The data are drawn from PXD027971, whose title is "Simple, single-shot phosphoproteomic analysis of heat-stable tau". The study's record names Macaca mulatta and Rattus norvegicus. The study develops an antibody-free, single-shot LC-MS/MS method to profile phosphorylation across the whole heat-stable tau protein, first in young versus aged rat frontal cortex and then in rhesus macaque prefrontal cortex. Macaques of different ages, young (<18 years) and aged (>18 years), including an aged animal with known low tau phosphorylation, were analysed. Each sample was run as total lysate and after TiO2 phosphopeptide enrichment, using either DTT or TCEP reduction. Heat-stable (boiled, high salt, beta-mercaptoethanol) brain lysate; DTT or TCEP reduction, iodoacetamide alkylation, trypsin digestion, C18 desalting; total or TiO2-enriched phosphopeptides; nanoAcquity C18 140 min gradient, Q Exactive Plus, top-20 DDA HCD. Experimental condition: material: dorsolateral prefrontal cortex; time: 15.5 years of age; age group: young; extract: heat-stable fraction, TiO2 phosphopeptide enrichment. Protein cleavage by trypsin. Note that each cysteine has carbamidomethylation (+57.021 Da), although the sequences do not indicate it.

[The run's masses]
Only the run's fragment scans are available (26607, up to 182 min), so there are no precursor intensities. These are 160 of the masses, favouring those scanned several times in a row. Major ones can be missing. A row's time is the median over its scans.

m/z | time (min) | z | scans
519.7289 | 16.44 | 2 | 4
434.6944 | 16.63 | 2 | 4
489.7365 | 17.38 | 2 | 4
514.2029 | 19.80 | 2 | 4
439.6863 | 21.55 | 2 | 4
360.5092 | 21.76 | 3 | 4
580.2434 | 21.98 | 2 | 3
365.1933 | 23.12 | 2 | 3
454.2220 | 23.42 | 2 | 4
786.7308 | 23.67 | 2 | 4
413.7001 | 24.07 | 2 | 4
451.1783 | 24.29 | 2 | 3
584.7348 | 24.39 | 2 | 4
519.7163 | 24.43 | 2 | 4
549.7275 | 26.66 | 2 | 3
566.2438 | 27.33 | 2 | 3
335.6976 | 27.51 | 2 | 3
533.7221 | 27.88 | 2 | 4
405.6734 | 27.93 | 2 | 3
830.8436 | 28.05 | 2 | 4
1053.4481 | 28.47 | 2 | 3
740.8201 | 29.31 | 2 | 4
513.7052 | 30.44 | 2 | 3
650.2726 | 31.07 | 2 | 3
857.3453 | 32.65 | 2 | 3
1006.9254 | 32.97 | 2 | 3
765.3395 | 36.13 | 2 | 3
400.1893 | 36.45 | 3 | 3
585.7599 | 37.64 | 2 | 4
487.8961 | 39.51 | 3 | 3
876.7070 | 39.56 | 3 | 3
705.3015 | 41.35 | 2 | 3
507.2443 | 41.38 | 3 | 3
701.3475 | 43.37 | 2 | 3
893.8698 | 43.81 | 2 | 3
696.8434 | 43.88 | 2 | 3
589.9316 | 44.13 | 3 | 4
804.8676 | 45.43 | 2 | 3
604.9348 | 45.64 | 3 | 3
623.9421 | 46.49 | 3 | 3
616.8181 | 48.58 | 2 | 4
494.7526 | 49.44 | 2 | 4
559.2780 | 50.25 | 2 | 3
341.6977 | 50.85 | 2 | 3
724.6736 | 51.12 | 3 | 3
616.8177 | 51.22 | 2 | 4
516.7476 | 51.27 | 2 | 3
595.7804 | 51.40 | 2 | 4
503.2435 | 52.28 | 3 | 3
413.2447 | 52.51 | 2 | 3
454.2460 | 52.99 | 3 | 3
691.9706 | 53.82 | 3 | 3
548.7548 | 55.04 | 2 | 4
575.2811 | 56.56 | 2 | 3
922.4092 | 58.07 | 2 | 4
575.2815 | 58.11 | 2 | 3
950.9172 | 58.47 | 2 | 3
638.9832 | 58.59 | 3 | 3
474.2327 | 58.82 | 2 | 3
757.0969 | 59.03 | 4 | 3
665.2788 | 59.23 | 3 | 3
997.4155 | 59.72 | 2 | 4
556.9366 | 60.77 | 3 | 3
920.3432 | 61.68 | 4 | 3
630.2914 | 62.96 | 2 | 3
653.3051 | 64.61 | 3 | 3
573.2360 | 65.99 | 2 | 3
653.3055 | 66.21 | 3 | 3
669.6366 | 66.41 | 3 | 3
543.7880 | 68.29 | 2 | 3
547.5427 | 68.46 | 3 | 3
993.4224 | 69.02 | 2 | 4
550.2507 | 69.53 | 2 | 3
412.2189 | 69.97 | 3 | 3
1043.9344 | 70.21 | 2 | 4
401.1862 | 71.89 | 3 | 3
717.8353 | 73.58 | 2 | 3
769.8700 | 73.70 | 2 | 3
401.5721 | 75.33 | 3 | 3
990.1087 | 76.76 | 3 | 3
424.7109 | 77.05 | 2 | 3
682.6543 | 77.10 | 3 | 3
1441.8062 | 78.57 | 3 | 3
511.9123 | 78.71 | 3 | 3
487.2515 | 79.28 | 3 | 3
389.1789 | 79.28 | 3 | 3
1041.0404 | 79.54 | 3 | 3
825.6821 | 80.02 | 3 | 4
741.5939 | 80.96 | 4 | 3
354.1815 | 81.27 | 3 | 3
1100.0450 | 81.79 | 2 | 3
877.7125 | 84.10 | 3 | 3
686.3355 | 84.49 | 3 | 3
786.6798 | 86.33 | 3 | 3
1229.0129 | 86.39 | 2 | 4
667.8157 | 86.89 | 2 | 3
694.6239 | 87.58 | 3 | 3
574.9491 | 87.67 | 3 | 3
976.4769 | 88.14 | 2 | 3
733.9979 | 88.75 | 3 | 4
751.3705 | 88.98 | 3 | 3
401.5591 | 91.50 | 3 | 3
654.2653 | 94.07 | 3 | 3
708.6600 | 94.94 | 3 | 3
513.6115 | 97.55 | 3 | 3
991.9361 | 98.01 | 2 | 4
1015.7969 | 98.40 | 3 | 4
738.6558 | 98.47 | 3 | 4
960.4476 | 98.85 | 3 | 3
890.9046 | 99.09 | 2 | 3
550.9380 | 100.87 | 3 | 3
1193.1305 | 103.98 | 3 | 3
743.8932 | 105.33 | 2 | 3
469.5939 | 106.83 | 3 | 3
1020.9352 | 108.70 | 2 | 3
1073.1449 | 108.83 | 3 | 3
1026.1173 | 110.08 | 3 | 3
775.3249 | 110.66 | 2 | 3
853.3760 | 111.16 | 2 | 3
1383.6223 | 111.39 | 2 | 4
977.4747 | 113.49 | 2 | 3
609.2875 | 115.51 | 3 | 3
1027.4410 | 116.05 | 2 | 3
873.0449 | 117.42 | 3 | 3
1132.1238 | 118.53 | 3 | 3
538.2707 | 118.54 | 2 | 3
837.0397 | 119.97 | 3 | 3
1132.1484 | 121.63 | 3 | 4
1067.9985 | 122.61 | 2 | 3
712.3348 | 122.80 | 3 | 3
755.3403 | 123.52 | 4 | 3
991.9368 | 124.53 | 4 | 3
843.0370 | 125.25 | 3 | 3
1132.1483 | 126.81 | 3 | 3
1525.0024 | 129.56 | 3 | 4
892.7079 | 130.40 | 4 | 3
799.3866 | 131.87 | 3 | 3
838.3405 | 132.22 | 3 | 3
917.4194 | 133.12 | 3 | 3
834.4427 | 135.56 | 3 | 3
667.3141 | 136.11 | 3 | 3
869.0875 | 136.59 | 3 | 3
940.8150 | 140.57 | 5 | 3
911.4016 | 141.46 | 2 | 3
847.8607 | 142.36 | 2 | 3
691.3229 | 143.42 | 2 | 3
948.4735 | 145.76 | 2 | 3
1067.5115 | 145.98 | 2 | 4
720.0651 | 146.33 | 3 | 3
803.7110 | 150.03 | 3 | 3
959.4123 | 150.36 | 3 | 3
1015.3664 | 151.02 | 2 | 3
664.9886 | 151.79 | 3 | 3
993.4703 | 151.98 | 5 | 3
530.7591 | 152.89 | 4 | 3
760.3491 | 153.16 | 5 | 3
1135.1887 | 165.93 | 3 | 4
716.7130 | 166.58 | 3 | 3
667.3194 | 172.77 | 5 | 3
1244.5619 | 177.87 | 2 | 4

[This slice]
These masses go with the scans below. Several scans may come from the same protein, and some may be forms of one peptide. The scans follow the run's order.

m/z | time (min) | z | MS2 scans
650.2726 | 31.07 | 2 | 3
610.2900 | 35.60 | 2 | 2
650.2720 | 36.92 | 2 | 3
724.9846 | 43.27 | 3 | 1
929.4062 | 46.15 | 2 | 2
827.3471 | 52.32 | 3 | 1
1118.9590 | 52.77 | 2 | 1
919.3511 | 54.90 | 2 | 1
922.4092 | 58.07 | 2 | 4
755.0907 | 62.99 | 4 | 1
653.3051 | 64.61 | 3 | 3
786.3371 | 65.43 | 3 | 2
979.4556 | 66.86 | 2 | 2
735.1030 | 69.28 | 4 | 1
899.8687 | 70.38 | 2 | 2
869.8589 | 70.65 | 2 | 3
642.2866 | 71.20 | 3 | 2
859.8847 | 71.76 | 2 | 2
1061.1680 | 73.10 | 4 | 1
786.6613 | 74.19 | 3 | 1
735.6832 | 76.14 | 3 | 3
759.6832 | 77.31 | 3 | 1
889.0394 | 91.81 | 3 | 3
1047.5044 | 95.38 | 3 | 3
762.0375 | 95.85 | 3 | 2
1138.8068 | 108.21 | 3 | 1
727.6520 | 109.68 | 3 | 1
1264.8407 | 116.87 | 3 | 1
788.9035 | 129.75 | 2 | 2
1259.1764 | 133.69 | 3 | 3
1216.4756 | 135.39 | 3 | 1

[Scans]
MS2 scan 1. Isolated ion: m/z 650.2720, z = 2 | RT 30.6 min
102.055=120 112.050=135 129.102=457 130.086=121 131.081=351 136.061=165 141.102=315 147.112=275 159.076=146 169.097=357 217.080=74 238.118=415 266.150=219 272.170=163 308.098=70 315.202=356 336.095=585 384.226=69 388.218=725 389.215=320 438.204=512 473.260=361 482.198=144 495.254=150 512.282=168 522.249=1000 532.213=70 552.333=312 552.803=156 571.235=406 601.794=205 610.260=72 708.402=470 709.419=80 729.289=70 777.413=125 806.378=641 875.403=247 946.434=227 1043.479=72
Interpretation: SAPAS[Phospho]PVQS[Phospho]PAK - 0.99
Annotated peaks: 129.102 = y1-H2O+, 130.086 = y1-NH3+, 131.081 = a2+, 141.102 = AP-CO internal, 147.112 = y1+, 159.076 = b2+, 169.097 = AP internal, 238.118 = b3-H2O+, 315.202 = y3+, 336.095 = PAS[Phospho] internal, 384.226 = y4-H3PO4+, 438.204 = y8-H3PO4++, 482.198 = y4+, 512.282 = y5-H3PO4+, 522.249 = y10-H3PO4++, 532.213 = PAS[Phospho]PV internal, 571.235 = y10++, 610.260 = y5+, 708.402 = y7-H3PO4+, 806.378 = y7+, 875.403 = y8-H3PO4+, 946.434 = y9-H3PO4+, 1043.479 = y10-H3PO4+

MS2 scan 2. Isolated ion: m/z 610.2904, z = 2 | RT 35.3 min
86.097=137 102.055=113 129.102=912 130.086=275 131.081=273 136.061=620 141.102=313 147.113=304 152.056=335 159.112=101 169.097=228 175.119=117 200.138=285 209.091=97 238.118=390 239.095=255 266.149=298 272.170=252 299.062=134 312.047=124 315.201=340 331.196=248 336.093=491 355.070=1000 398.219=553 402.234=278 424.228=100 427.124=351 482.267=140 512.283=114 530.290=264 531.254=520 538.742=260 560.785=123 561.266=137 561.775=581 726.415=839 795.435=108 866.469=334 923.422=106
Against scan 1, this peptide measures about 79.96 Da lighter. The peaks in common include scan 1's y1+ and y3+. Moved by the same mass, divided by the ion's charge: scan 1's y4+ to 402.234, y5+ to 530.290, y7+ to 726.415, y10++ to 531.254.
Interpretation: SAPAS[Phospho]PVQSPAK - 0.99
Annotated peaks: 129.102 = y1-H2O+, 130.086 = y1-NH3+, 131.081 = a2+, 147.113 = y1+, 200.138 = y2-H2O+, 238.118 = b3-H2O+, 315.201 = y3+, 336.093 = PAS[Phospho] internal, 398.219 = y8-H3PO4++, 402.234 = y4+, 482.267 = y10-H3PO4++, 512.283 = y5-H2O+, 530.290 = y5+, 531.254 = y10++, 726.415 = y7+, 795.435 = y8-H3PO4+, 866.469 = y9-H3PO4+

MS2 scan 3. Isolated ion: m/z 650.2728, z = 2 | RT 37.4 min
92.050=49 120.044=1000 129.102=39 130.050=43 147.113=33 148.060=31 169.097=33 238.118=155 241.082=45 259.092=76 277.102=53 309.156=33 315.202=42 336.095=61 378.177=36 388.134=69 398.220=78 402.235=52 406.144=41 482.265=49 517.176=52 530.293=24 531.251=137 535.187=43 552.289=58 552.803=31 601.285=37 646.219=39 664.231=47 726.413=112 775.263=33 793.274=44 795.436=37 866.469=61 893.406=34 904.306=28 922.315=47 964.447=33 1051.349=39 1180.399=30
Relative to scan 2, this peptide measures about 79.96 Da heavier. Recurring here: that scan's y1+, y3+, y4+, y5+, y7+ and y10++.
Interpretation: S[Phospho]APAS[Phospho]PVQSPAK - 0.99
Annotated peaks: 129.102 = y1-H2O+, 147.113 = y1+, 238.118 = b3-H3PO4+, 309.156 = b4-H3PO4+, 315.202 = y3+, 336.095 = b3+, 398.220 = y8-H3PO4++, 402.235 = y4+, 482.265 = y10-H3PO4++, 530.293 = y5+, 531.251 = y10++, 601.285 = p-H3PO4++, 726.413 = y7+, 795.436 = y8-H3PO4+, 866.469 = y9-H3PO4+, 893.406 = y8+, 964.447 = y9+

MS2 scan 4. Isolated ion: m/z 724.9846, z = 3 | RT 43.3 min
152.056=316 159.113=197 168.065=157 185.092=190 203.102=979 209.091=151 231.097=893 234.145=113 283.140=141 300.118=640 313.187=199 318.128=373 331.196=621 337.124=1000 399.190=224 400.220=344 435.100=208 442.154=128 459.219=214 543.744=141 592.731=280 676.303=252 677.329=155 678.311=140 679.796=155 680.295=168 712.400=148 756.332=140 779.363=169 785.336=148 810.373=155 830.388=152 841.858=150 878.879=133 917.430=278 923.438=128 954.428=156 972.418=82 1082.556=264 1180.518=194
Interpretation: TESVTSGPM[Oxidation]SPEGSPSKS[Phospho]PSK - 0.95
Annotated peaks: 185.092 = SP internal, 203.102 = a2+, 231.097 = b2+, 234.145 = y2+, 300.118 = b3-H2O+, 313.187 = y3-H2O+, 318.128 = b3+, 331.196 = y3+, 399.190 = b4-H2O+, 400.220 = y4-H3PO4+, 712.400 = y7-H3PO4+, 756.332 = y14++, 779.363 = y16-H3PO4++, 810.373 = y7+, 878.879 = y17++, 954.428 = y9+, 1082.556 = y11-H3PO4+, 1180.518 = y11+

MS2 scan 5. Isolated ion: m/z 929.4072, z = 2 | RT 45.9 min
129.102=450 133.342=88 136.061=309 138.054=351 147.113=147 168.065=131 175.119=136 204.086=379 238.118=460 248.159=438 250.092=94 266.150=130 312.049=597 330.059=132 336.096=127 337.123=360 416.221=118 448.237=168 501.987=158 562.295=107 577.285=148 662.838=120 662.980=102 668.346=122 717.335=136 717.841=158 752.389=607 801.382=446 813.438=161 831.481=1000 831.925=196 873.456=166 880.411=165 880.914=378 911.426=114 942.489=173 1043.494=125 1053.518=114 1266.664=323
Interpretation: SAPAS[Phospho]PVQS[Phospho]PAKEAETK - 0.95
Annotated peaks: 129.102 = y1-H2O+, 147.113 = y1+, 238.118 = b3-H2O+, 248.159 = y2+, 336.096 = PAS[Phospho] internal, 448.237 = y4+, 577.285 = y5+, 717.335 = y13-H3PO4++, 717.841 = y13-H3PO4++ iso1, 801.382 = y15-H3PO4++, 873.456 = y8+, 880.411 = p-H3PO4++, 942.489 = y9-H3PO4+, 1266.664 = y12-H3PO4+

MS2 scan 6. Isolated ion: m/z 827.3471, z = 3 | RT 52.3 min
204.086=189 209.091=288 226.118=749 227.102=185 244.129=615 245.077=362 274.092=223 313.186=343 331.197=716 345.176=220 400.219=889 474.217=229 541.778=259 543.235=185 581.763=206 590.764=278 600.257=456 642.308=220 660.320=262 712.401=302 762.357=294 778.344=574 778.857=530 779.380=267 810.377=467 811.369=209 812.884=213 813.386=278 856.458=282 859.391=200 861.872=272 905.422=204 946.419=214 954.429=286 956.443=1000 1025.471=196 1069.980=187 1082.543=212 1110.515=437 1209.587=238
Compared with scan 4, this peptide measures about 307.09 Da heavier. The peaks in common include that scan's y3+, y7+ and y9+.
Interpretation: DKTESVTSGPMS[Phospho]PEGSPSKS[Phospho]PSK - 0.85
Annotated peaks: 226.118 = b2-H2O+, 227.102 = b2-NH3+, 244.129 = b2+, 313.186 = y3-H2O+, 331.197 = y3+, 345.176 = b3+, 400.219 = y4-H3PO4+, 474.217 = b4+, 541.778 = y11-H3PO4++, 543.235 = b5-H2O+, 581.763 = y11-H2O++, 590.764 = y11++, 642.308 = b6-H2O+, 660.320 = b6+, 712.401 = y7-H3PO4+, 810.377 = y7+, 856.458 = y9-H3PO4+, 861.872 = y17-H3PO4++, 905.422 = b9+, 954.429 = y9+, 1082.543 = y11-H3PO4+

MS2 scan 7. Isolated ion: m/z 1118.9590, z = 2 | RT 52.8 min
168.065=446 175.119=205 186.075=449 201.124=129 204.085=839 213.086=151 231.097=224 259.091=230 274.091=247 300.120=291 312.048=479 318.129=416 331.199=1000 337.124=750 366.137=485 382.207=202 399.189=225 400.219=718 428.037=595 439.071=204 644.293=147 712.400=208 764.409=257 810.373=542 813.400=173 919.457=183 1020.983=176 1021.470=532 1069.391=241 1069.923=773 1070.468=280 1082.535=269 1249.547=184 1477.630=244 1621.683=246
Interpretation: TESVTSGPMSPEGS[Phospho]PSKS[Phospho]PSK - 0.45 / TESVTSGPMS[Phospho]PEGSPSKS[Phospho]PSK - 0.40
Annotated peaks under the best match: 213.086 = b2-H2O+, 231.097 = b2+, 300.120 = b3-H2O+, 318.129 = b3+, 331.199 = y3+, 399.189 = b4-H2O+, 400.219 = y4-H3PO4+, 644.293 = b7-H2O+, 712.400 = y7-H3PO4+, 810.373 = y7+, 1249.547 = y12-H3PO4+, 1477.630 = y14-H3PO4+, 1621.683 = y16-H3PO4+

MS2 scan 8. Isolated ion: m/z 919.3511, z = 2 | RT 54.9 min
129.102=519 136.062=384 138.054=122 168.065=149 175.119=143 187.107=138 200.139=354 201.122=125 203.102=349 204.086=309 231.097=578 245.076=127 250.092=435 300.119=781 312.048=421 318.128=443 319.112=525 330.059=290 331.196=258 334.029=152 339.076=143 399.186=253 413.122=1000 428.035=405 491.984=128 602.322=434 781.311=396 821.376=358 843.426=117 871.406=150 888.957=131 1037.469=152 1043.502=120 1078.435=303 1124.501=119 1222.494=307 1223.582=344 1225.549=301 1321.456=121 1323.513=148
Against scan 4, this peptide measures about 335.24 Da lighter. Shared peaks include that scan's b2+, b3+ and y3+.
Interpretation: TESVTSGPMS[Phospho]PEGS[Phospho]PSK - 0.80 / TESVTS[Phospho]GPMSPEGS[Phospho]PSK - 0.05
Annotated peaks under the best match: 129.102 = y1-H2O+, 203.102 = a2+, 231.097 = b2+, 300.119 = b3-H2O+, 318.128 = b3+, 331.196 = y3+, 399.186 = b4-H2O+, 781.311 = y7+, 1078.435 = y10-H3PO4+, 1222.494 = y12-H3PO4+, 1323.513 = y13-H3PO4+

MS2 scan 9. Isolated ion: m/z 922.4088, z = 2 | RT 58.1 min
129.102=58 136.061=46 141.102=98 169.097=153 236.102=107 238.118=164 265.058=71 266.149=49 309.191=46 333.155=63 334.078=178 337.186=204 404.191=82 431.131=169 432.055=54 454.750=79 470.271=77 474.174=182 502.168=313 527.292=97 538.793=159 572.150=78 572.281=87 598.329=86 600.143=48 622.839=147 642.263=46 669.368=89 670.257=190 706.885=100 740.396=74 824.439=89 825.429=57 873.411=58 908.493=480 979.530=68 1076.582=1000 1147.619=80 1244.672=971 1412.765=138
Interpretation: S[Phospho]PS[Phospho]PAPAPAPAAAAGPPTR - 0.99
Annotated peaks: 141.102 = PA-CO internal, 169.097 = PA internal, 265.058 = b2+, 266.149 = PAP internal, 334.078 = b3-H3PO4+, 337.186 = PAPA internal, 431.131 = b4-H3PO4+, 432.055 = b3+, 454.750 = y10++, 470.271 = y4+, 502.168 = b5-H3PO4+, 527.292 = y5+, 538.793 = y12++, 572.150 = a5+, 598.329 = y6+, 600.143 = b5+, 622.839 = y14++, 669.368 = y7+, 670.257 = b7-H3PO4+, 706.885 = y16++, 740.396 = y8+, 908.493 = y10+, 979.530 = y11+, 1076.582 = y12+, 1147.619 = y13+, 1244.672 = y14+, 1412.765 = y16+

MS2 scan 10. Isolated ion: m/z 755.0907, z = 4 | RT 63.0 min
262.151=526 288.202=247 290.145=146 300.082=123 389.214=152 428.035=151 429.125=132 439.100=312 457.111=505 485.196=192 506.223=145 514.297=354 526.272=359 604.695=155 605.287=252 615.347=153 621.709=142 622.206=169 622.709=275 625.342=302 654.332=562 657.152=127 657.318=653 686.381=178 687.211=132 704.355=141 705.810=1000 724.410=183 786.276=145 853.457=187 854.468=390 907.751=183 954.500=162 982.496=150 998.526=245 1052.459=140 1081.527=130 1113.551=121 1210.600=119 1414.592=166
Interpretation: AQPSDNAPAKGNKS[Phospho]PS[Phospho]PPDGSPAATPEIR - 0.60 / AQPS[Phospho]DNAPAKGNKS[Phospho]PSPPDGSPAATPEIR - 0.15 / AQPS[Phospho]DNAPAKGNKSPS[Phospho]PPDGSPAATPEIR - 0.15
Annotated peaks under the best match: 288.202 = y2+, 485.196 = PSDNA internal, 514.297 = y4+, 615.347 = y5+, 654.332 = y13++, 686.381 = y6+, 854.468 = y8+, 998.526 = y10+, 1113.551 = y11+, 1210.600 = y12+

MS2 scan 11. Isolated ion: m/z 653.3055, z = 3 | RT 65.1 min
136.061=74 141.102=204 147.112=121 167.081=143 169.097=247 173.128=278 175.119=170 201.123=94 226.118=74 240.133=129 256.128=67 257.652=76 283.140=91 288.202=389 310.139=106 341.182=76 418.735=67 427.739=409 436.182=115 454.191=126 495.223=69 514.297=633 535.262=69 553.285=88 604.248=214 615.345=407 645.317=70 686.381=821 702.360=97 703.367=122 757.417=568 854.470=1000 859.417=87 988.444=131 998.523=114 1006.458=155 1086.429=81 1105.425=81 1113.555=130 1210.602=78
Interpretation: GNKSPS[Phospho]PPDGSPAATPEIR - 0.55 / GNKS[Phospho]PSPPDGSPAATPEIR - 0.45
Annotated peaks under the best match: 141.102 = PA-CO internal, 169.097 = PA internal, 175.119 = y1+, 240.133 = PAA internal, 256.128 = SPA internal, 257.652 = y4++, 283.140 = b3-NH3+, 288.202 = y2+, 310.139 = PPD internal, 341.182 = PAAT internal, 418.735 = y8-H2O++, 427.739 = y8++, 454.191 = PPDGS internal, 514.297 = y4+, 615.345 = y5+, 686.381 = y6+, 757.417 = y7+, 854.470 = y8+, 998.523 = y10+, 1006.458 = b11-H3PO4+, 1086.429 = b11-H2O+, 1113.555 = y11+, 1210.602 = y12+

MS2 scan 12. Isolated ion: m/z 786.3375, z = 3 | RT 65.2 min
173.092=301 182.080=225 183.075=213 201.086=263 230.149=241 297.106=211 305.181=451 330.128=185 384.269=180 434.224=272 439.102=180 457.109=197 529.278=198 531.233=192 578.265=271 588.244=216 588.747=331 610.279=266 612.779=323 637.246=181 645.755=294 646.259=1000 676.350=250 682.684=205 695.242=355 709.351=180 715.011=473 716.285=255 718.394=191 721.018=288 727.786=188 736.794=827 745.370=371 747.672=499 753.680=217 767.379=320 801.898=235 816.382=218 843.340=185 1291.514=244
Interpretation: EAETKS[Phospho]PLVS[Phospho]PSKS[Phospho]LEEGTK - 0.80
Annotated peaks: 173.092 = a2+, 183.075 = b2-H2O+, 201.086 = b2+, 230.149 = y2-H2O+, 305.181 = y3+, 330.128 = b3+, 434.224 = y4+, 529.278 = y10-H3PO4++, 578.265 = y10++, 612.779 = y11-H3PO4++, 676.350 = y6+, 745.370 = y7-H3PO4+, 753.680 = p-H3PO4+++, 767.379 = y14-H3PO4++, 843.340 = y7+

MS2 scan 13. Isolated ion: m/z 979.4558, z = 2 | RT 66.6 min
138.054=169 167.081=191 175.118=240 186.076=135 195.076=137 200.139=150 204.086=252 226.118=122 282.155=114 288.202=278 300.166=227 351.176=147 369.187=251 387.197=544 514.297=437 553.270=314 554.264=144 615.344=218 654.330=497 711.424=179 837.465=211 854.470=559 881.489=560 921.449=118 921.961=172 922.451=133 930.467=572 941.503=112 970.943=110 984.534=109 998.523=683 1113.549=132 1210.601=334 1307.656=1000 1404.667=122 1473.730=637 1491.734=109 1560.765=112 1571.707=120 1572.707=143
Interpretation: GNKSPS[Phospho]PPDGSPAATPEIR - 0.98
Annotated peaks: 175.118 = y1+, 282.155 = b3-H2O+, 288.202 = y2+, 300.166 = b3+, 369.187 = b4-H2O+, 387.197 = b4+, 514.297 = y4+, 553.270 = b6-H3PO4+, 615.344 = y5+, 654.330 = y13++, 854.470 = y8+, 930.467 = p-H3PO4++, 941.503 = y9+, 970.943 = p-NH3++, 998.523 = y10+, 1113.549 = y11+, 1210.601 = y12+, 1307.656 = y13+, 1473.730 = y15-H3PO4+, 1560.765 = y16-H3PO4+, 1571.707 = y15+, 1572.707 = y15+ iso1

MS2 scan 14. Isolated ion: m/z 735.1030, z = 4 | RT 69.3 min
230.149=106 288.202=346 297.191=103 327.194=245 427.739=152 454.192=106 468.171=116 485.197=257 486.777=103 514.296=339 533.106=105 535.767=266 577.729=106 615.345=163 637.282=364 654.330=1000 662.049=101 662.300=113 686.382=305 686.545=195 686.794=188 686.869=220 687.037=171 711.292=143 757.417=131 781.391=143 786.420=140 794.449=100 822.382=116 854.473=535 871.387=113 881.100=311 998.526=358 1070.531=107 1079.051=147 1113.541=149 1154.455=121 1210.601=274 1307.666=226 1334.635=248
Interpretation: AQPSDNAPAKGNKS[Phospho]PSPPDGSPAATPEIR - 0.45 / AQPSDNAPAKGNKSPS[Phospho]PPDGSPAATPEIR - 0.25 / AQPS[Phospho]DNAPAKGNKSPSPPDGSPAATPEIR - 0.15
Annotated peaks under the best match: 288.202 = y2+, 297.191 = PAK internal, 427.739 = y8++, 454.192 = PPDGS internal, 485.197 = PSDNA internal, 514.296 = y4+, 615.345 = y5+, 654.330 = y13++, 686.382 = y6+, 757.417 = y7+, 854.473 = y8+, 998.526 = y10+, 1113.541 = y11+, 1210.601 = y12+, 1307.666 = y13+

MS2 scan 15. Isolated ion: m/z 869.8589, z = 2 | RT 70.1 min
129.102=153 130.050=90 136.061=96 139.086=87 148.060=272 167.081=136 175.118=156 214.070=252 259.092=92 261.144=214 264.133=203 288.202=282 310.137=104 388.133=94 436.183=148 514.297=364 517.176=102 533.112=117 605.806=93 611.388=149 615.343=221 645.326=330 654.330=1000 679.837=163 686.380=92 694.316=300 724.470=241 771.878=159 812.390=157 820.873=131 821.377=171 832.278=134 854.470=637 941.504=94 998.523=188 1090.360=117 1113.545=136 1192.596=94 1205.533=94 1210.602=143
Compared with scan 13, the neutral mass is about 219.19 Da lighter. Shared peaks include that scan's y4+, y5+, y8+, y9+, y10+, y11+, y12+ and y13++.
Interpretation: S[Phospho]PS[Phospho]PPDGSPAATPEIR - 0.99
Annotated peaks: 167.081 = b2-H3PO4+, 175.118 = y1+, 288.202 = y2+, 310.137 = PPD internal, 514.297 = y4+, 605.806 = y12++, 615.343 = y5+, 645.326 = y13-H2O++, 654.330 = y13++, 686.380 = y6+, 820.873 = p-H3PO4++, 821.377 = p-H3PO4++ iso1, 854.470 = y8+, 941.504 = y9+, 998.523 = y10+, 1113.545 = y11+, 1192.596 = y12-H2O+, 1210.602 = y12+

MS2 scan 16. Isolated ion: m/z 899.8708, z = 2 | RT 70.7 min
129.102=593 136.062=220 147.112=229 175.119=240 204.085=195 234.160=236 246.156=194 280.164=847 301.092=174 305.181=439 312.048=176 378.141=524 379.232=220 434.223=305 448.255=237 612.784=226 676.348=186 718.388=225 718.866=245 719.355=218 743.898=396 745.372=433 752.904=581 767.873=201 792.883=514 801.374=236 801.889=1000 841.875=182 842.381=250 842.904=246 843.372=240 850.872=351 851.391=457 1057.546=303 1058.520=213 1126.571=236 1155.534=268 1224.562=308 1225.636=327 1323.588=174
Interpretation: S[Phospho]PLVS[Phospho]PSKS[Phospho]LEEGTK - 0.95 / S[Phospho]PLVS[Phospho]PS[Phospho]KSLEEGTK - 0.05
Annotated peaks under the best match: 129.102 = y1-H2O+, 147.112 = y1+, 280.164 = b3-H3PO4+, 305.181 = y3+, 378.141 = b3+, 379.232 = b4-H3PO4+, 434.223 = y4+, 676.348 = y6+, 745.372 = y7-H3PO4+, 850.872 = p-H3PO4++, 1057.546 = y10-H3PO4+, 1155.534 = y10+

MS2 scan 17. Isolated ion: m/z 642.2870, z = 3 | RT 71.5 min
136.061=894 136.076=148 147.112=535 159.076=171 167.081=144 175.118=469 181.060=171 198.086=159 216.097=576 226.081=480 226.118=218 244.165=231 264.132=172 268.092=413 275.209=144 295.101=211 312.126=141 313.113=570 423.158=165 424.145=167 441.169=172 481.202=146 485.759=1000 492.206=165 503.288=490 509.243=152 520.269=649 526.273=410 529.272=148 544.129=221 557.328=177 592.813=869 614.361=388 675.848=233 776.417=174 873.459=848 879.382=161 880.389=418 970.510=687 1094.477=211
Interpretation: ENSQLDTS[Phospho]PPCLGGNKK - 0.70 / ENS[Phospho]QLDTSPPCLGGNKK - 0.20
Annotated peaks under the best match: 147.112 = y1+, 216.097 = a2+, 226.081 = b2-H2O+, 275.209 = y2+, 313.113 = b3-H2O+, 441.169 = b4-H2O+, 485.759 = y9++, 503.288 = y5+, 520.269 = y10-H3PO4++, 873.459 = y8+, 970.510 = y9+

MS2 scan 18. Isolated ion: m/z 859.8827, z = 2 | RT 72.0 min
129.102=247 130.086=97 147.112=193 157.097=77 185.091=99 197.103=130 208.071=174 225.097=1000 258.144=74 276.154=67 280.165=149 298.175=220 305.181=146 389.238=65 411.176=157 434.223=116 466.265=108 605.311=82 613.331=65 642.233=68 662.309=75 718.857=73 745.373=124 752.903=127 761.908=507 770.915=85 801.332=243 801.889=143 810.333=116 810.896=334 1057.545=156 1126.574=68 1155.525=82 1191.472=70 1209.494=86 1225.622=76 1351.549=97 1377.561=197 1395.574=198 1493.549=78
Compared with scan 16, the neutral mass is about 79.98 Da lighter. The peaks in common include scan 16's y1+, y3+, y4+ and y10+.
Interpretation: SPLVS[Phospho]PSKS[Phospho]LEEGTK - 0.95 / SPLVS[Phospho]PS[Phospho]KSLEEGTK - 0.05
Annotated peaks under the best match: 129.102 = y1-H2O+, 130.086 = y1-NH3+, 147.112 = y1+, 157.097 = a2+, 185.091 = b2+, 280.165 = b3-H2O+, 298.175 = b3+, 305.181 = y3+, 434.223 = y4+, 466.265 = b5-H3PO4+, 662.309 = y12-H3PO4++, 718.857 = y13-H3PO4++, 745.373 = y7-H3PO4+, 810.896 = p-H3PO4++, 1057.545 = y10-H3PO4+, 1155.525 = y10+

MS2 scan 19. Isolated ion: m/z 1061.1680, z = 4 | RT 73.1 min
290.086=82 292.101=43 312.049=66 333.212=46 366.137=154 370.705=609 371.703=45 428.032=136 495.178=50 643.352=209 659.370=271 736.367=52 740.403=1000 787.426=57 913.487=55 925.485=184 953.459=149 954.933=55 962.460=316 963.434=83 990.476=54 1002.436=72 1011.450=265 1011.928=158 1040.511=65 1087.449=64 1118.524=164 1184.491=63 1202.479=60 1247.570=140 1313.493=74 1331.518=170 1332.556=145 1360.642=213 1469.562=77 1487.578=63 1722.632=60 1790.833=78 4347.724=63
Interpretation: none found

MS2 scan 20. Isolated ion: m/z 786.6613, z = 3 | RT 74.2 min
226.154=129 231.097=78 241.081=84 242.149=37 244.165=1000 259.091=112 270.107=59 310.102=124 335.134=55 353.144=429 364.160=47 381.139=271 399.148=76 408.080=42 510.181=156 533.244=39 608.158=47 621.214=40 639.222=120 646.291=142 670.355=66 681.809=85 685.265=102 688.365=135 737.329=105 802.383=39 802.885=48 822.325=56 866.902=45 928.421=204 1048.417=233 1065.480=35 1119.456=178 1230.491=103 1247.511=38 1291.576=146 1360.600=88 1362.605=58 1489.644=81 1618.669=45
Interpretation: EES[Phospho]AEELQAPEHPDEVEDPK - 0.90
Annotated peaks: 226.154 = y2-H2O+, 231.097 = a2+, 241.081 = b2-H2O+, 242.149 = LQ internal, 244.165 = y2+, 259.091 = b2+, 364.160 = PEH internal, 399.148 = b4-H3PO4+, 408.080 = b3-H2O+, 533.244 = y9++, 608.158 = b5-H2O+, 646.291 = y11++, 681.809 = y12++, 685.265 = PDEVED internal, 737.329 = y13-NH3++, 802.383 = y14++, 802.885 = y14++ iso1, 866.902 = y15++, 928.421 = y8+, 1065.480 = y9+, 1291.576 = y11+, 1362.605 = y12+

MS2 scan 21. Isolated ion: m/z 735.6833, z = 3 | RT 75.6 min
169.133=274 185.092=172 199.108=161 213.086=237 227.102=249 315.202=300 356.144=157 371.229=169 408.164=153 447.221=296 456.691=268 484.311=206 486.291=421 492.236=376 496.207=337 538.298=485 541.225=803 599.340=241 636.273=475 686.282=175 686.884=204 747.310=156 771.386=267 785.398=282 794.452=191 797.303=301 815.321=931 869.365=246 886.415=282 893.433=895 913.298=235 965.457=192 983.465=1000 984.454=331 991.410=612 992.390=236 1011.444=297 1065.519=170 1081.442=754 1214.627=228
Interpretation: KLELDGEKETAPEEPGS[Phospho]PAK - 0.90
Annotated peaks: 315.202 = y3+, 356.144 = PEE internal, 371.229 = b3+, 447.221 = y9-H3PO4++, 484.311 = b4+, 496.207 = y9++, 538.298 = y6-H3PO4+, 599.340 = b5+, 636.273 = y6+, 747.310 = y7-H2O+, 785.398 = b7+, 893.433 = y9-H3PO4+, 991.410 = y9+, 1065.519 = y11-H3PO4+, 1214.627 = b11+

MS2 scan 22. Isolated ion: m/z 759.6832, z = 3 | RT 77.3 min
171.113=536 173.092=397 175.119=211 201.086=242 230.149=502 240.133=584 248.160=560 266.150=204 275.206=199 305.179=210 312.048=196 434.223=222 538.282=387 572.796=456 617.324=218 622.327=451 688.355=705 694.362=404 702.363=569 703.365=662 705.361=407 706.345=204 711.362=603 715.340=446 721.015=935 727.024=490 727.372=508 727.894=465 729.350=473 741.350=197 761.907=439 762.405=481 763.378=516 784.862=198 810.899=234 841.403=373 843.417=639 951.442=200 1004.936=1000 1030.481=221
Interpretation: EAETKS[Phospho]PLVS[Phospho]PSKSLEEGTK - 0.85
Annotated peaks: 173.092 = a2+, 201.086 = b2+, 230.149 = y2-H2O+, 248.160 = y2+, 305.179 = y3+, 434.223 = y4+, 538.282 = y10++, 572.796 = y11-H3PO4++, 622.327 = y12-H3PO4++, 727.024 = p-H3PO4+++, 763.378 = y7+, 810.899 = y15-H3PO4++

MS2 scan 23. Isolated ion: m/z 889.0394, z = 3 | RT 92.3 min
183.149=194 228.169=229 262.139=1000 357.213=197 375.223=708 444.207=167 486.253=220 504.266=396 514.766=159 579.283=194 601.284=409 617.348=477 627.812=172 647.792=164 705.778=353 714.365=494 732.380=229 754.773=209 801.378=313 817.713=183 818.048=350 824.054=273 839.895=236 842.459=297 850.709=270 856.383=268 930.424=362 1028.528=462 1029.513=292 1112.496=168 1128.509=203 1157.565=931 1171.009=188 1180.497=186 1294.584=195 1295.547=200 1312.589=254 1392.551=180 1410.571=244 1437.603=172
Interpretation: KVEEDLKADEPS[Phospho]SEES[Phospho]DLEIDK - 0.45 / KVEEDLKADEPSS[Phospho]EES[Phospho]DLEIDK - 0.40 / KVEEDLKADEPS[Phospho]S[Phospho]EESDLEIDK - 0.10
Annotated peaks under the best match: 228.169 = b2+, 262.139 = y2+, 357.213 = b3+, 375.223 = y3+, 444.207 = KADE internal, 486.253 = b4+, 504.266 = y4+, 514.766 = b9++, 579.283 = b10++, 601.284 = b5+, 617.348 = y5+, 627.812 = b11++, 714.365 = b6+, 732.380 = y6+, 754.773 = y12++, 842.459 = b7+, 856.383 = p-H3PO4+++, 1028.528 = b9+, 1157.565 = b10+, 1410.571 = y12-H3PO4+

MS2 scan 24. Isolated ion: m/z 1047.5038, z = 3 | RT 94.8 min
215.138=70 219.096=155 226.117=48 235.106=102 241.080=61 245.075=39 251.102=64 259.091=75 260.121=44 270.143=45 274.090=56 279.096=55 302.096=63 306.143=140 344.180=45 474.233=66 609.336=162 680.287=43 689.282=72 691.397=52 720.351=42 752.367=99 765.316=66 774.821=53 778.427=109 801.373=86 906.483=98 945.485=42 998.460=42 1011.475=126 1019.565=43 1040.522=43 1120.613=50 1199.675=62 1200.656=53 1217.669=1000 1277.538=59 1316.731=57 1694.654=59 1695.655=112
Interpretation: SATPATDGRAT[Phospho]PATEESTVPTIQSSATLATK - 0.60 / SATPAT[Phospho]DGRATPATEESTVPTIQSSATLATK - 0.15 / SAT[Phospho]PATDGRATPATEESTVPTIQSSATLATK - 0.05 / S[Phospho]ATPATDGRATPATEESTVPTIQSSATLATK - 0.05
Annotated peaks under the best match: 215.138 = TI internal, 241.080 = EE-H2O internal, 259.091 = EE internal, 260.121 = b3+, 270.143 = ATP internal, 609.336 = y12++, 691.397 = y7+, 778.427 = y8+, 906.483 = y9+, 1011.475 = b11-H3PO4+, 1019.565 = y10+, 1120.613 = y11+, 1217.669 = y12+, 1277.538 = b13+, 1316.731 = y13+

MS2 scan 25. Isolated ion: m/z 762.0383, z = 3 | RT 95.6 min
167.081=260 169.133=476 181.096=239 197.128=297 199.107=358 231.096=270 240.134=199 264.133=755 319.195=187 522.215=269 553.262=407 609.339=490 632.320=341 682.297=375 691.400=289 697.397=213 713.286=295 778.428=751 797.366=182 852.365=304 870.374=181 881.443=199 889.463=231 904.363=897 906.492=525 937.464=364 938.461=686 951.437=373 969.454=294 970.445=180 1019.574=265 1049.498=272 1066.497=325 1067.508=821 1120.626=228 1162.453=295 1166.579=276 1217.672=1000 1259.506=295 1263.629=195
Interpretation: AT[Phospho]PATEESTVPTIQSSATLATK - 0.50 / ATPAT[Phospho]EESTVPTIQSSATLATK - 0.25 / ATPATEES[Phospho]TVPTIQSSATLATK - 0.10
Annotated peaks under the best match: 319.195 = y3+, 553.262 = b6-H3PO4+, 609.339 = y12++, 682.297 = b7-H3PO4+, 691.400 = y7+, 778.428 = y8+, 870.374 = b9-H3PO4+, 889.463 = y9-NH3+, 906.492 = y9+, 969.454 = b10-H3PO4+, 1019.574 = y10+, 1066.497 = b11-H3PO4+, 1120.626 = y11+, 1217.672 = y12+

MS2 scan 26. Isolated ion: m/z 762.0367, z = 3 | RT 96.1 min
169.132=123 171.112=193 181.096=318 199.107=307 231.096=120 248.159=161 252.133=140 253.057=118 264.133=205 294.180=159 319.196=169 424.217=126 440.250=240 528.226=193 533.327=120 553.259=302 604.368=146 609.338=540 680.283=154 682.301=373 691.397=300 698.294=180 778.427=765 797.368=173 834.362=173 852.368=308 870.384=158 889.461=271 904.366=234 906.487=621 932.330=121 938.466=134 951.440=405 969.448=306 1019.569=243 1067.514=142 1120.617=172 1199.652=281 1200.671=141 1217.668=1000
Interpretation: AT[Phospho]PATEESTVPTIQSSATLATK - 0.95
Annotated peaks: 171.112 = PT-CO internal, 181.096 = PT-H2O internal, 199.107 = PT internal, 231.096 = TE internal, 248.159 = y2+, 252.133 = b3-H3PO4+, 253.057 = b2+, 319.196 = y3+, 424.217 = b5-H3PO4+, 440.250 = PTIQ internal, 528.226 = PATEE internal, 533.327 = y5+, 553.259 = b6-H3PO4+, 604.368 = y6+, 609.338 = y12++, 682.301 = b7-H3PO4+, 691.397 = y7+, 778.427 = y8+, 870.384 = b9-H3PO4+, 889.461 = y9-NH3+, 906.487 = y9+, 969.448 = b10-H3PO4+, 1019.569 = y10+, 1120.617 = y11+, 1199.652 = y12-H2O+, 1217.668 = y12+

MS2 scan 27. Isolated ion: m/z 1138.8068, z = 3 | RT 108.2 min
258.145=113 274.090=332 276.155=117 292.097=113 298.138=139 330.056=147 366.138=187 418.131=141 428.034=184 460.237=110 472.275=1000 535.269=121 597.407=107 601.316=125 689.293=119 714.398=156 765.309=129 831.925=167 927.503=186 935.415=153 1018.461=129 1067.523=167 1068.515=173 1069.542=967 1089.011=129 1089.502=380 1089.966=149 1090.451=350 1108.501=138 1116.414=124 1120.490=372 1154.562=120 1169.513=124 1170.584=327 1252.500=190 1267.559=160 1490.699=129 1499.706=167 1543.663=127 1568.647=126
Interpretation: GSAES[Phospho]PDEGITTTEGEGECEQTPEELEPVEK - 0.45 / GS[Phospho]AESPDEGITTTEGEGECEQTPEELEPVEK - 0.05
Annotated peaks under the best match: 258.145 = y2-H2O+, 276.155 = y2+, 472.275 = y4+, 535.269 = y9++, 601.316 = y5+, 714.398 = y6+, 1069.542 = y9+, 1170.584 = y10+

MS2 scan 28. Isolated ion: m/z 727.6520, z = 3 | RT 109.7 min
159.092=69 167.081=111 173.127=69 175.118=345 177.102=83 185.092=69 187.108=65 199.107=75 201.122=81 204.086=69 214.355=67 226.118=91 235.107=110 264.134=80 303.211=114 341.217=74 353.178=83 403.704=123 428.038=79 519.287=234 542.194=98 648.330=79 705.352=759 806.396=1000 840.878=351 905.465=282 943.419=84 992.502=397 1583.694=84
Interpretation: unassigned

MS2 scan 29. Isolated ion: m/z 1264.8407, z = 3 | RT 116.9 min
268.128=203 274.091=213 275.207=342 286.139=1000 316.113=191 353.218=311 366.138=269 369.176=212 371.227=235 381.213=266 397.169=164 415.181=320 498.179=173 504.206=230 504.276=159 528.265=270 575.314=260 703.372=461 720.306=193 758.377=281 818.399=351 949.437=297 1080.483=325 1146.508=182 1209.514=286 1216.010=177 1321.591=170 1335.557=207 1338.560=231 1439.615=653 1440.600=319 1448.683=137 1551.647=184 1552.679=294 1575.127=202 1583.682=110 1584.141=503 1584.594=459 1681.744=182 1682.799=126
Interpretation: EGVIEPDTDS[Phospho]PQEM[Oxidation]GDEN[Deamidated]AEITEEMMDQANDKK - 0.55 / EGVIEPDTDS[Phospho]PQ[Deamidated]EM[Oxidation]GDENAEITEEMMDQANDKK - 0.20 / EGVIEPDTDS[Phospho]PQEM[Oxidation]GDENAEITEEMMDQANDKK with an M+1 precursor - 0.10
Annotated peaks under the best match: 268.128 = b3-H2O+, 275.207 = y2+, 286.139 = b3+, 316.113 = EN[Deamidated]A internal, 381.213 = b4-H2O+, 504.276 = y4+, 528.265 = b5+, 575.314 = y5+, 703.372 = y6+, 720.306 = y12++, 818.399 = y7+, 949.437 = y8+, 1080.483 = y9+, 1209.514 = y10+, 1338.560 = y11+, 1439.615 = y12+, 1584.141 = y28-H3PO4++, 1584.594 = y27++, 1681.744 = y14+

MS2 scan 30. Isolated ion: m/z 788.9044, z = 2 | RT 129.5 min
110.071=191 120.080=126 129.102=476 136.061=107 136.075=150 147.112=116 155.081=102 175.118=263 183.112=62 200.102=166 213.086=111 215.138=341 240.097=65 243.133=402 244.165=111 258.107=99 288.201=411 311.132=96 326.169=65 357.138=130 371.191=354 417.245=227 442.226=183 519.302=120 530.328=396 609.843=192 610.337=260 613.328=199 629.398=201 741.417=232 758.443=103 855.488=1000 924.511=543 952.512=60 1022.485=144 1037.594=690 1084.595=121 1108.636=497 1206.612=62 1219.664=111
Interpretation: LEQALS[Phospho]PEVLELR - 0.99
Annotated peaks: 175.118 = y1+, 200.102 = QA internal, 215.138 = a2+, 240.097 = EQ-H2O internal, 243.133 = b2+, 258.107 = EQ internal, 288.201 = y2+, 326.169 = PEV internal, 371.191 = b3+, 417.245 = y3+, 442.226 = b4+, 519.302 = y9-H3PO4++, 530.328 = y4+, 629.398 = y5+, 741.417 = y6-NH3+, 758.443 = y6+, 855.488 = y7+, 924.511 = y8-H3PO4+, 1022.485 = y8+, 1037.594 = y9-H3PO4+, 1108.636 = y10-H3PO4+, 1206.612 = y10+

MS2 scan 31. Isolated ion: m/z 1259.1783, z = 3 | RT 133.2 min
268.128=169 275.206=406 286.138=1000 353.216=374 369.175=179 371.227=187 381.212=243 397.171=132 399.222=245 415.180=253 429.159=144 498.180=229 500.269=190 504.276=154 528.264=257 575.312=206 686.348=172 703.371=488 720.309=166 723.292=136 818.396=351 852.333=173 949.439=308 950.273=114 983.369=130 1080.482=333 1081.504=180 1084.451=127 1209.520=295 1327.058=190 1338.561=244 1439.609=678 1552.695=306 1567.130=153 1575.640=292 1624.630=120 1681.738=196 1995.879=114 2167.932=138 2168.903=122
Interpretation: EGVIEPDTDS[Phospho]PQEMGDENAEITEEMMDQANDKK - 0.85 / EGVIEPDT[Phospho]DSPQEMGDENAEITEEMMDQANDKK - 0.10
Annotated peaks under the best match: 268.128 = b3-H2O+, 275.206 = y2+, 286.138 = b3+, 371.227 = a4+, 381.212 = b4-H2O+, 399.222 = b4+, 429.159 = PDTD internal, 500.269 = a5+, 504.276 = y4+, 528.264 = b5+, 575.312 = y5+, 686.348 = y6-NH3+, 703.371 = y6+, 720.309 = y12++, 818.396 = y7+, 949.439 = y8+, 1080.482 = y9+, 1084.451 = y19++, 1209.520 = y10+, 1327.058 = y23++, 1338.561 = y11+, 1439.609 = y12+, 1552.695 = y13+, 1575.640 = y28-H3PO4++, 1624.630 = y28++, 1681.738 = y14+

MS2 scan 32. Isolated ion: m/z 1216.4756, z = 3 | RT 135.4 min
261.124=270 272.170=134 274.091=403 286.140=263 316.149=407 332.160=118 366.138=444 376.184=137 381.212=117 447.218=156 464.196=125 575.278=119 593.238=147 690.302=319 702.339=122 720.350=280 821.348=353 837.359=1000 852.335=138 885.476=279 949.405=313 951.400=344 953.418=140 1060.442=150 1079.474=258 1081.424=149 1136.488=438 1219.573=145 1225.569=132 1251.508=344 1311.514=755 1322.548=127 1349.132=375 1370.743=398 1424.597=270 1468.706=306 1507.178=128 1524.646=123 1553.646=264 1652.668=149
Compared with scan 31, this peptide measures about 128.11 Da lighter. Shared peaks include scan 31's b3+. Shifted by that mass: that scan's y7+ to 690.302 (y6+ here), y8+ to 821.348 (y7+ here), y10+ to 1081.424 (y9+ here), y12+ to 1311.514 (y11+ here), y13+ to 1424.597 (y12+ here).
Interpretation: EGVIEPDTDS[Phospho]PQEMGDENAEITEEMMDQANDK - 0.80 / EGVIEPDT[Phospho]DSPQEMGDENAEITEEMMDQANDK - 0.10
Annotated peaks under the best match: 286.140 = b3+, 376.184 = y3+, 381.212 = b4-H2O+, 447.218 = y4+, 575.278 = y5+, 690.302 = y6+, 821.348 = y7+, 1081.424 = y9+, 1311.514 = y11+, 1424.597 = y12+, 1553.646 = y13+

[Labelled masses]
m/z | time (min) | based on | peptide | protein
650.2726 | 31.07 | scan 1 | SAPAS[Phospho]PVQS[Phospho]PAK | ADD2
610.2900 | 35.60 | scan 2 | SAPAS[Phospho]PVQSPAK | ADD2
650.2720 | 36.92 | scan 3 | S[Phospho]APAS[Phospho]PVQSPAK | ADD2
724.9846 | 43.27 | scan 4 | TESVTSGPM[Oxidation]SPEGSPSKS[Phospho]PSK | ADD2
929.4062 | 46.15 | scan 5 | SAPAS[Phospho]PVQS[Phospho]PAKEAETK | ADD2
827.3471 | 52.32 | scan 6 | DKTESVTSGPMS[Phospho]PEGSPSKS[Phospho]PSK | ADD2
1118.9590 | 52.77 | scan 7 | TESVTSGPMSPEGS[Phospho]PSKS[Phospho]PSK (site uncertain) | ADD2
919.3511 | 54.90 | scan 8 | TESVTSGPMS[Phospho]PEGS[Phospho]PSK (site uncertain) | ADD2
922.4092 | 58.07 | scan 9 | S[Phospho]PS[Phospho]PAPAPAPAAAAGPPTR | SCAF1
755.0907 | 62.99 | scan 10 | AQPSDNAPAKGNKS[Phospho]PS[Phospho]PPDGSPAATPEIR (site uncertain) | Myc box-dependent-interacting protein 1 (G7NB43)
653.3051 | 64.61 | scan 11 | GNKSPS[Phospho]PPDGSPAATPEIR (site uncertain) | Myc box-dependent-interacting protein 1 (G7NB43)
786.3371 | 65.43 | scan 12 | EAETKS[Phospho]PLVS[Phospho]PSKS[Phospho]LEEGTK (uncertain) | ADD2, if the peptide is right
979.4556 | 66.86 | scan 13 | GNKSPS[Phospho]PPDGSPAATPEIR | Myc box-dependent-interacting protein 1 (G7NB43)
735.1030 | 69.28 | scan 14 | AQPSDNAPAKGNKS[Phospho]PSPPDGSPAATPEIR (site uncertain) | Myc box-dependent-interacting protein 1 (G7NB43)
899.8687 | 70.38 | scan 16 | S[Phospho]PLVS[Phospho]PSKS[Phospho]LEEGTK (site uncertain) | ADD2
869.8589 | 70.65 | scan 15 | S[Phospho]PS[Phospho]PPDGSPAATPEIR | Myc box-dependent-interacting protein 1 (G7NB43)
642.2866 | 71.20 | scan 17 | ENSQLDTS[Phospho]PPCLGGNKK (site uncertain) | BOLA1
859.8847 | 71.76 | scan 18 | SPLVS[Phospho]PSKS[Phospho]LEEGTK (site uncertain) | ADD2
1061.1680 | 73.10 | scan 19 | unlabelled | -
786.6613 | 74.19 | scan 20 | EES[Phospho]AEELQAPEHPDEVEDPK | C14H11orf58
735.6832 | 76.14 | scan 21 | KLELDGEKETAPEEPGS[Phospho]PAK | ADD2
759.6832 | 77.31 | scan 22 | EAETKS[Phospho]PLVS[Phospho]PSKSLEEGTK | ADD2
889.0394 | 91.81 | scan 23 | KVEEDLKADEPS[Phospho]SEES[Phospho]DLEIDK (site uncertain) | STI1 domain-containing protein (G7N3X8)
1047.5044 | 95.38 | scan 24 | SATPATDGRAT[Phospho]PATEESTVPTIQSSATLATK (site uncertain) | CAMKV
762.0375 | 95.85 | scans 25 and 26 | AT[Phospho]PATEESTVPTIQSSATLATK | CAMKV
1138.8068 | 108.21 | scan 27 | GSAES[Phospho]PDEGITTTEGEGECEQTPEELEPVEK (only a guess) | Map1b, if the peptide is right
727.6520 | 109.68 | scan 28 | unlabelled | -
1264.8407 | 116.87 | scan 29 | EGVIEPDTDS[Phospho]PQEM[Oxidation]GDEN[Deamidated]AEITEEMMDQANDKK (uncertain) | STI1 domain-containing protein (G7N3X8)
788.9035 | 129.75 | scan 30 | LEQALS[Phospho]PEVLELR | BOLA1
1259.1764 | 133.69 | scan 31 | EGVIEPDTDS[Phospho]PQEMGDENAEITEEMMDQANDKK (site uncertain) | STI1 domain-containing protein (G7N3X8)
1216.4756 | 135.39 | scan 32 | EGVIEPDTDS[Phospho]PQEMGDENAEITEEMMDQANDK (site uncertain) | STI1 domain-containing protein (G7N3X8)

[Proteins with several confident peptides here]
- Scans 1, 2, 3, 4, 5, 6, 7, 8, 16, 18, 21 and 22: 8 peptides of Adducin 2 (ADD2, F7CGX1). These scans cover residues 576-627 and 682-704 of its 726 residues. Scan 12 may belong here too.
- Scans 10, 11, 13, 14 and 15: 3 peptides of Myc box-dependent-interacting protein 1 (EGK_05768, G7NB43). These scans cover residues 283-311 of its 593 residues.
- Scans 17 and 30: 2 peptides of BolA-like protein 1 (BOLA1, F7FGU2). These scans cover residues 40-52 and 116-132 of its 137 residues.
- Scans 23, 29, 31 and 32: 3 peptides of STI1 domain-containing protein (EGK_03075, G7N3X8). These scans cover residues 64-118 of its 371 residues.
- Scans 24, 25 and 26: 2 peptides of CaM kinase-like vesicle-associated protein (CAMKV, H9FZN0). These scans cover residues 425-455 of its 501 residues.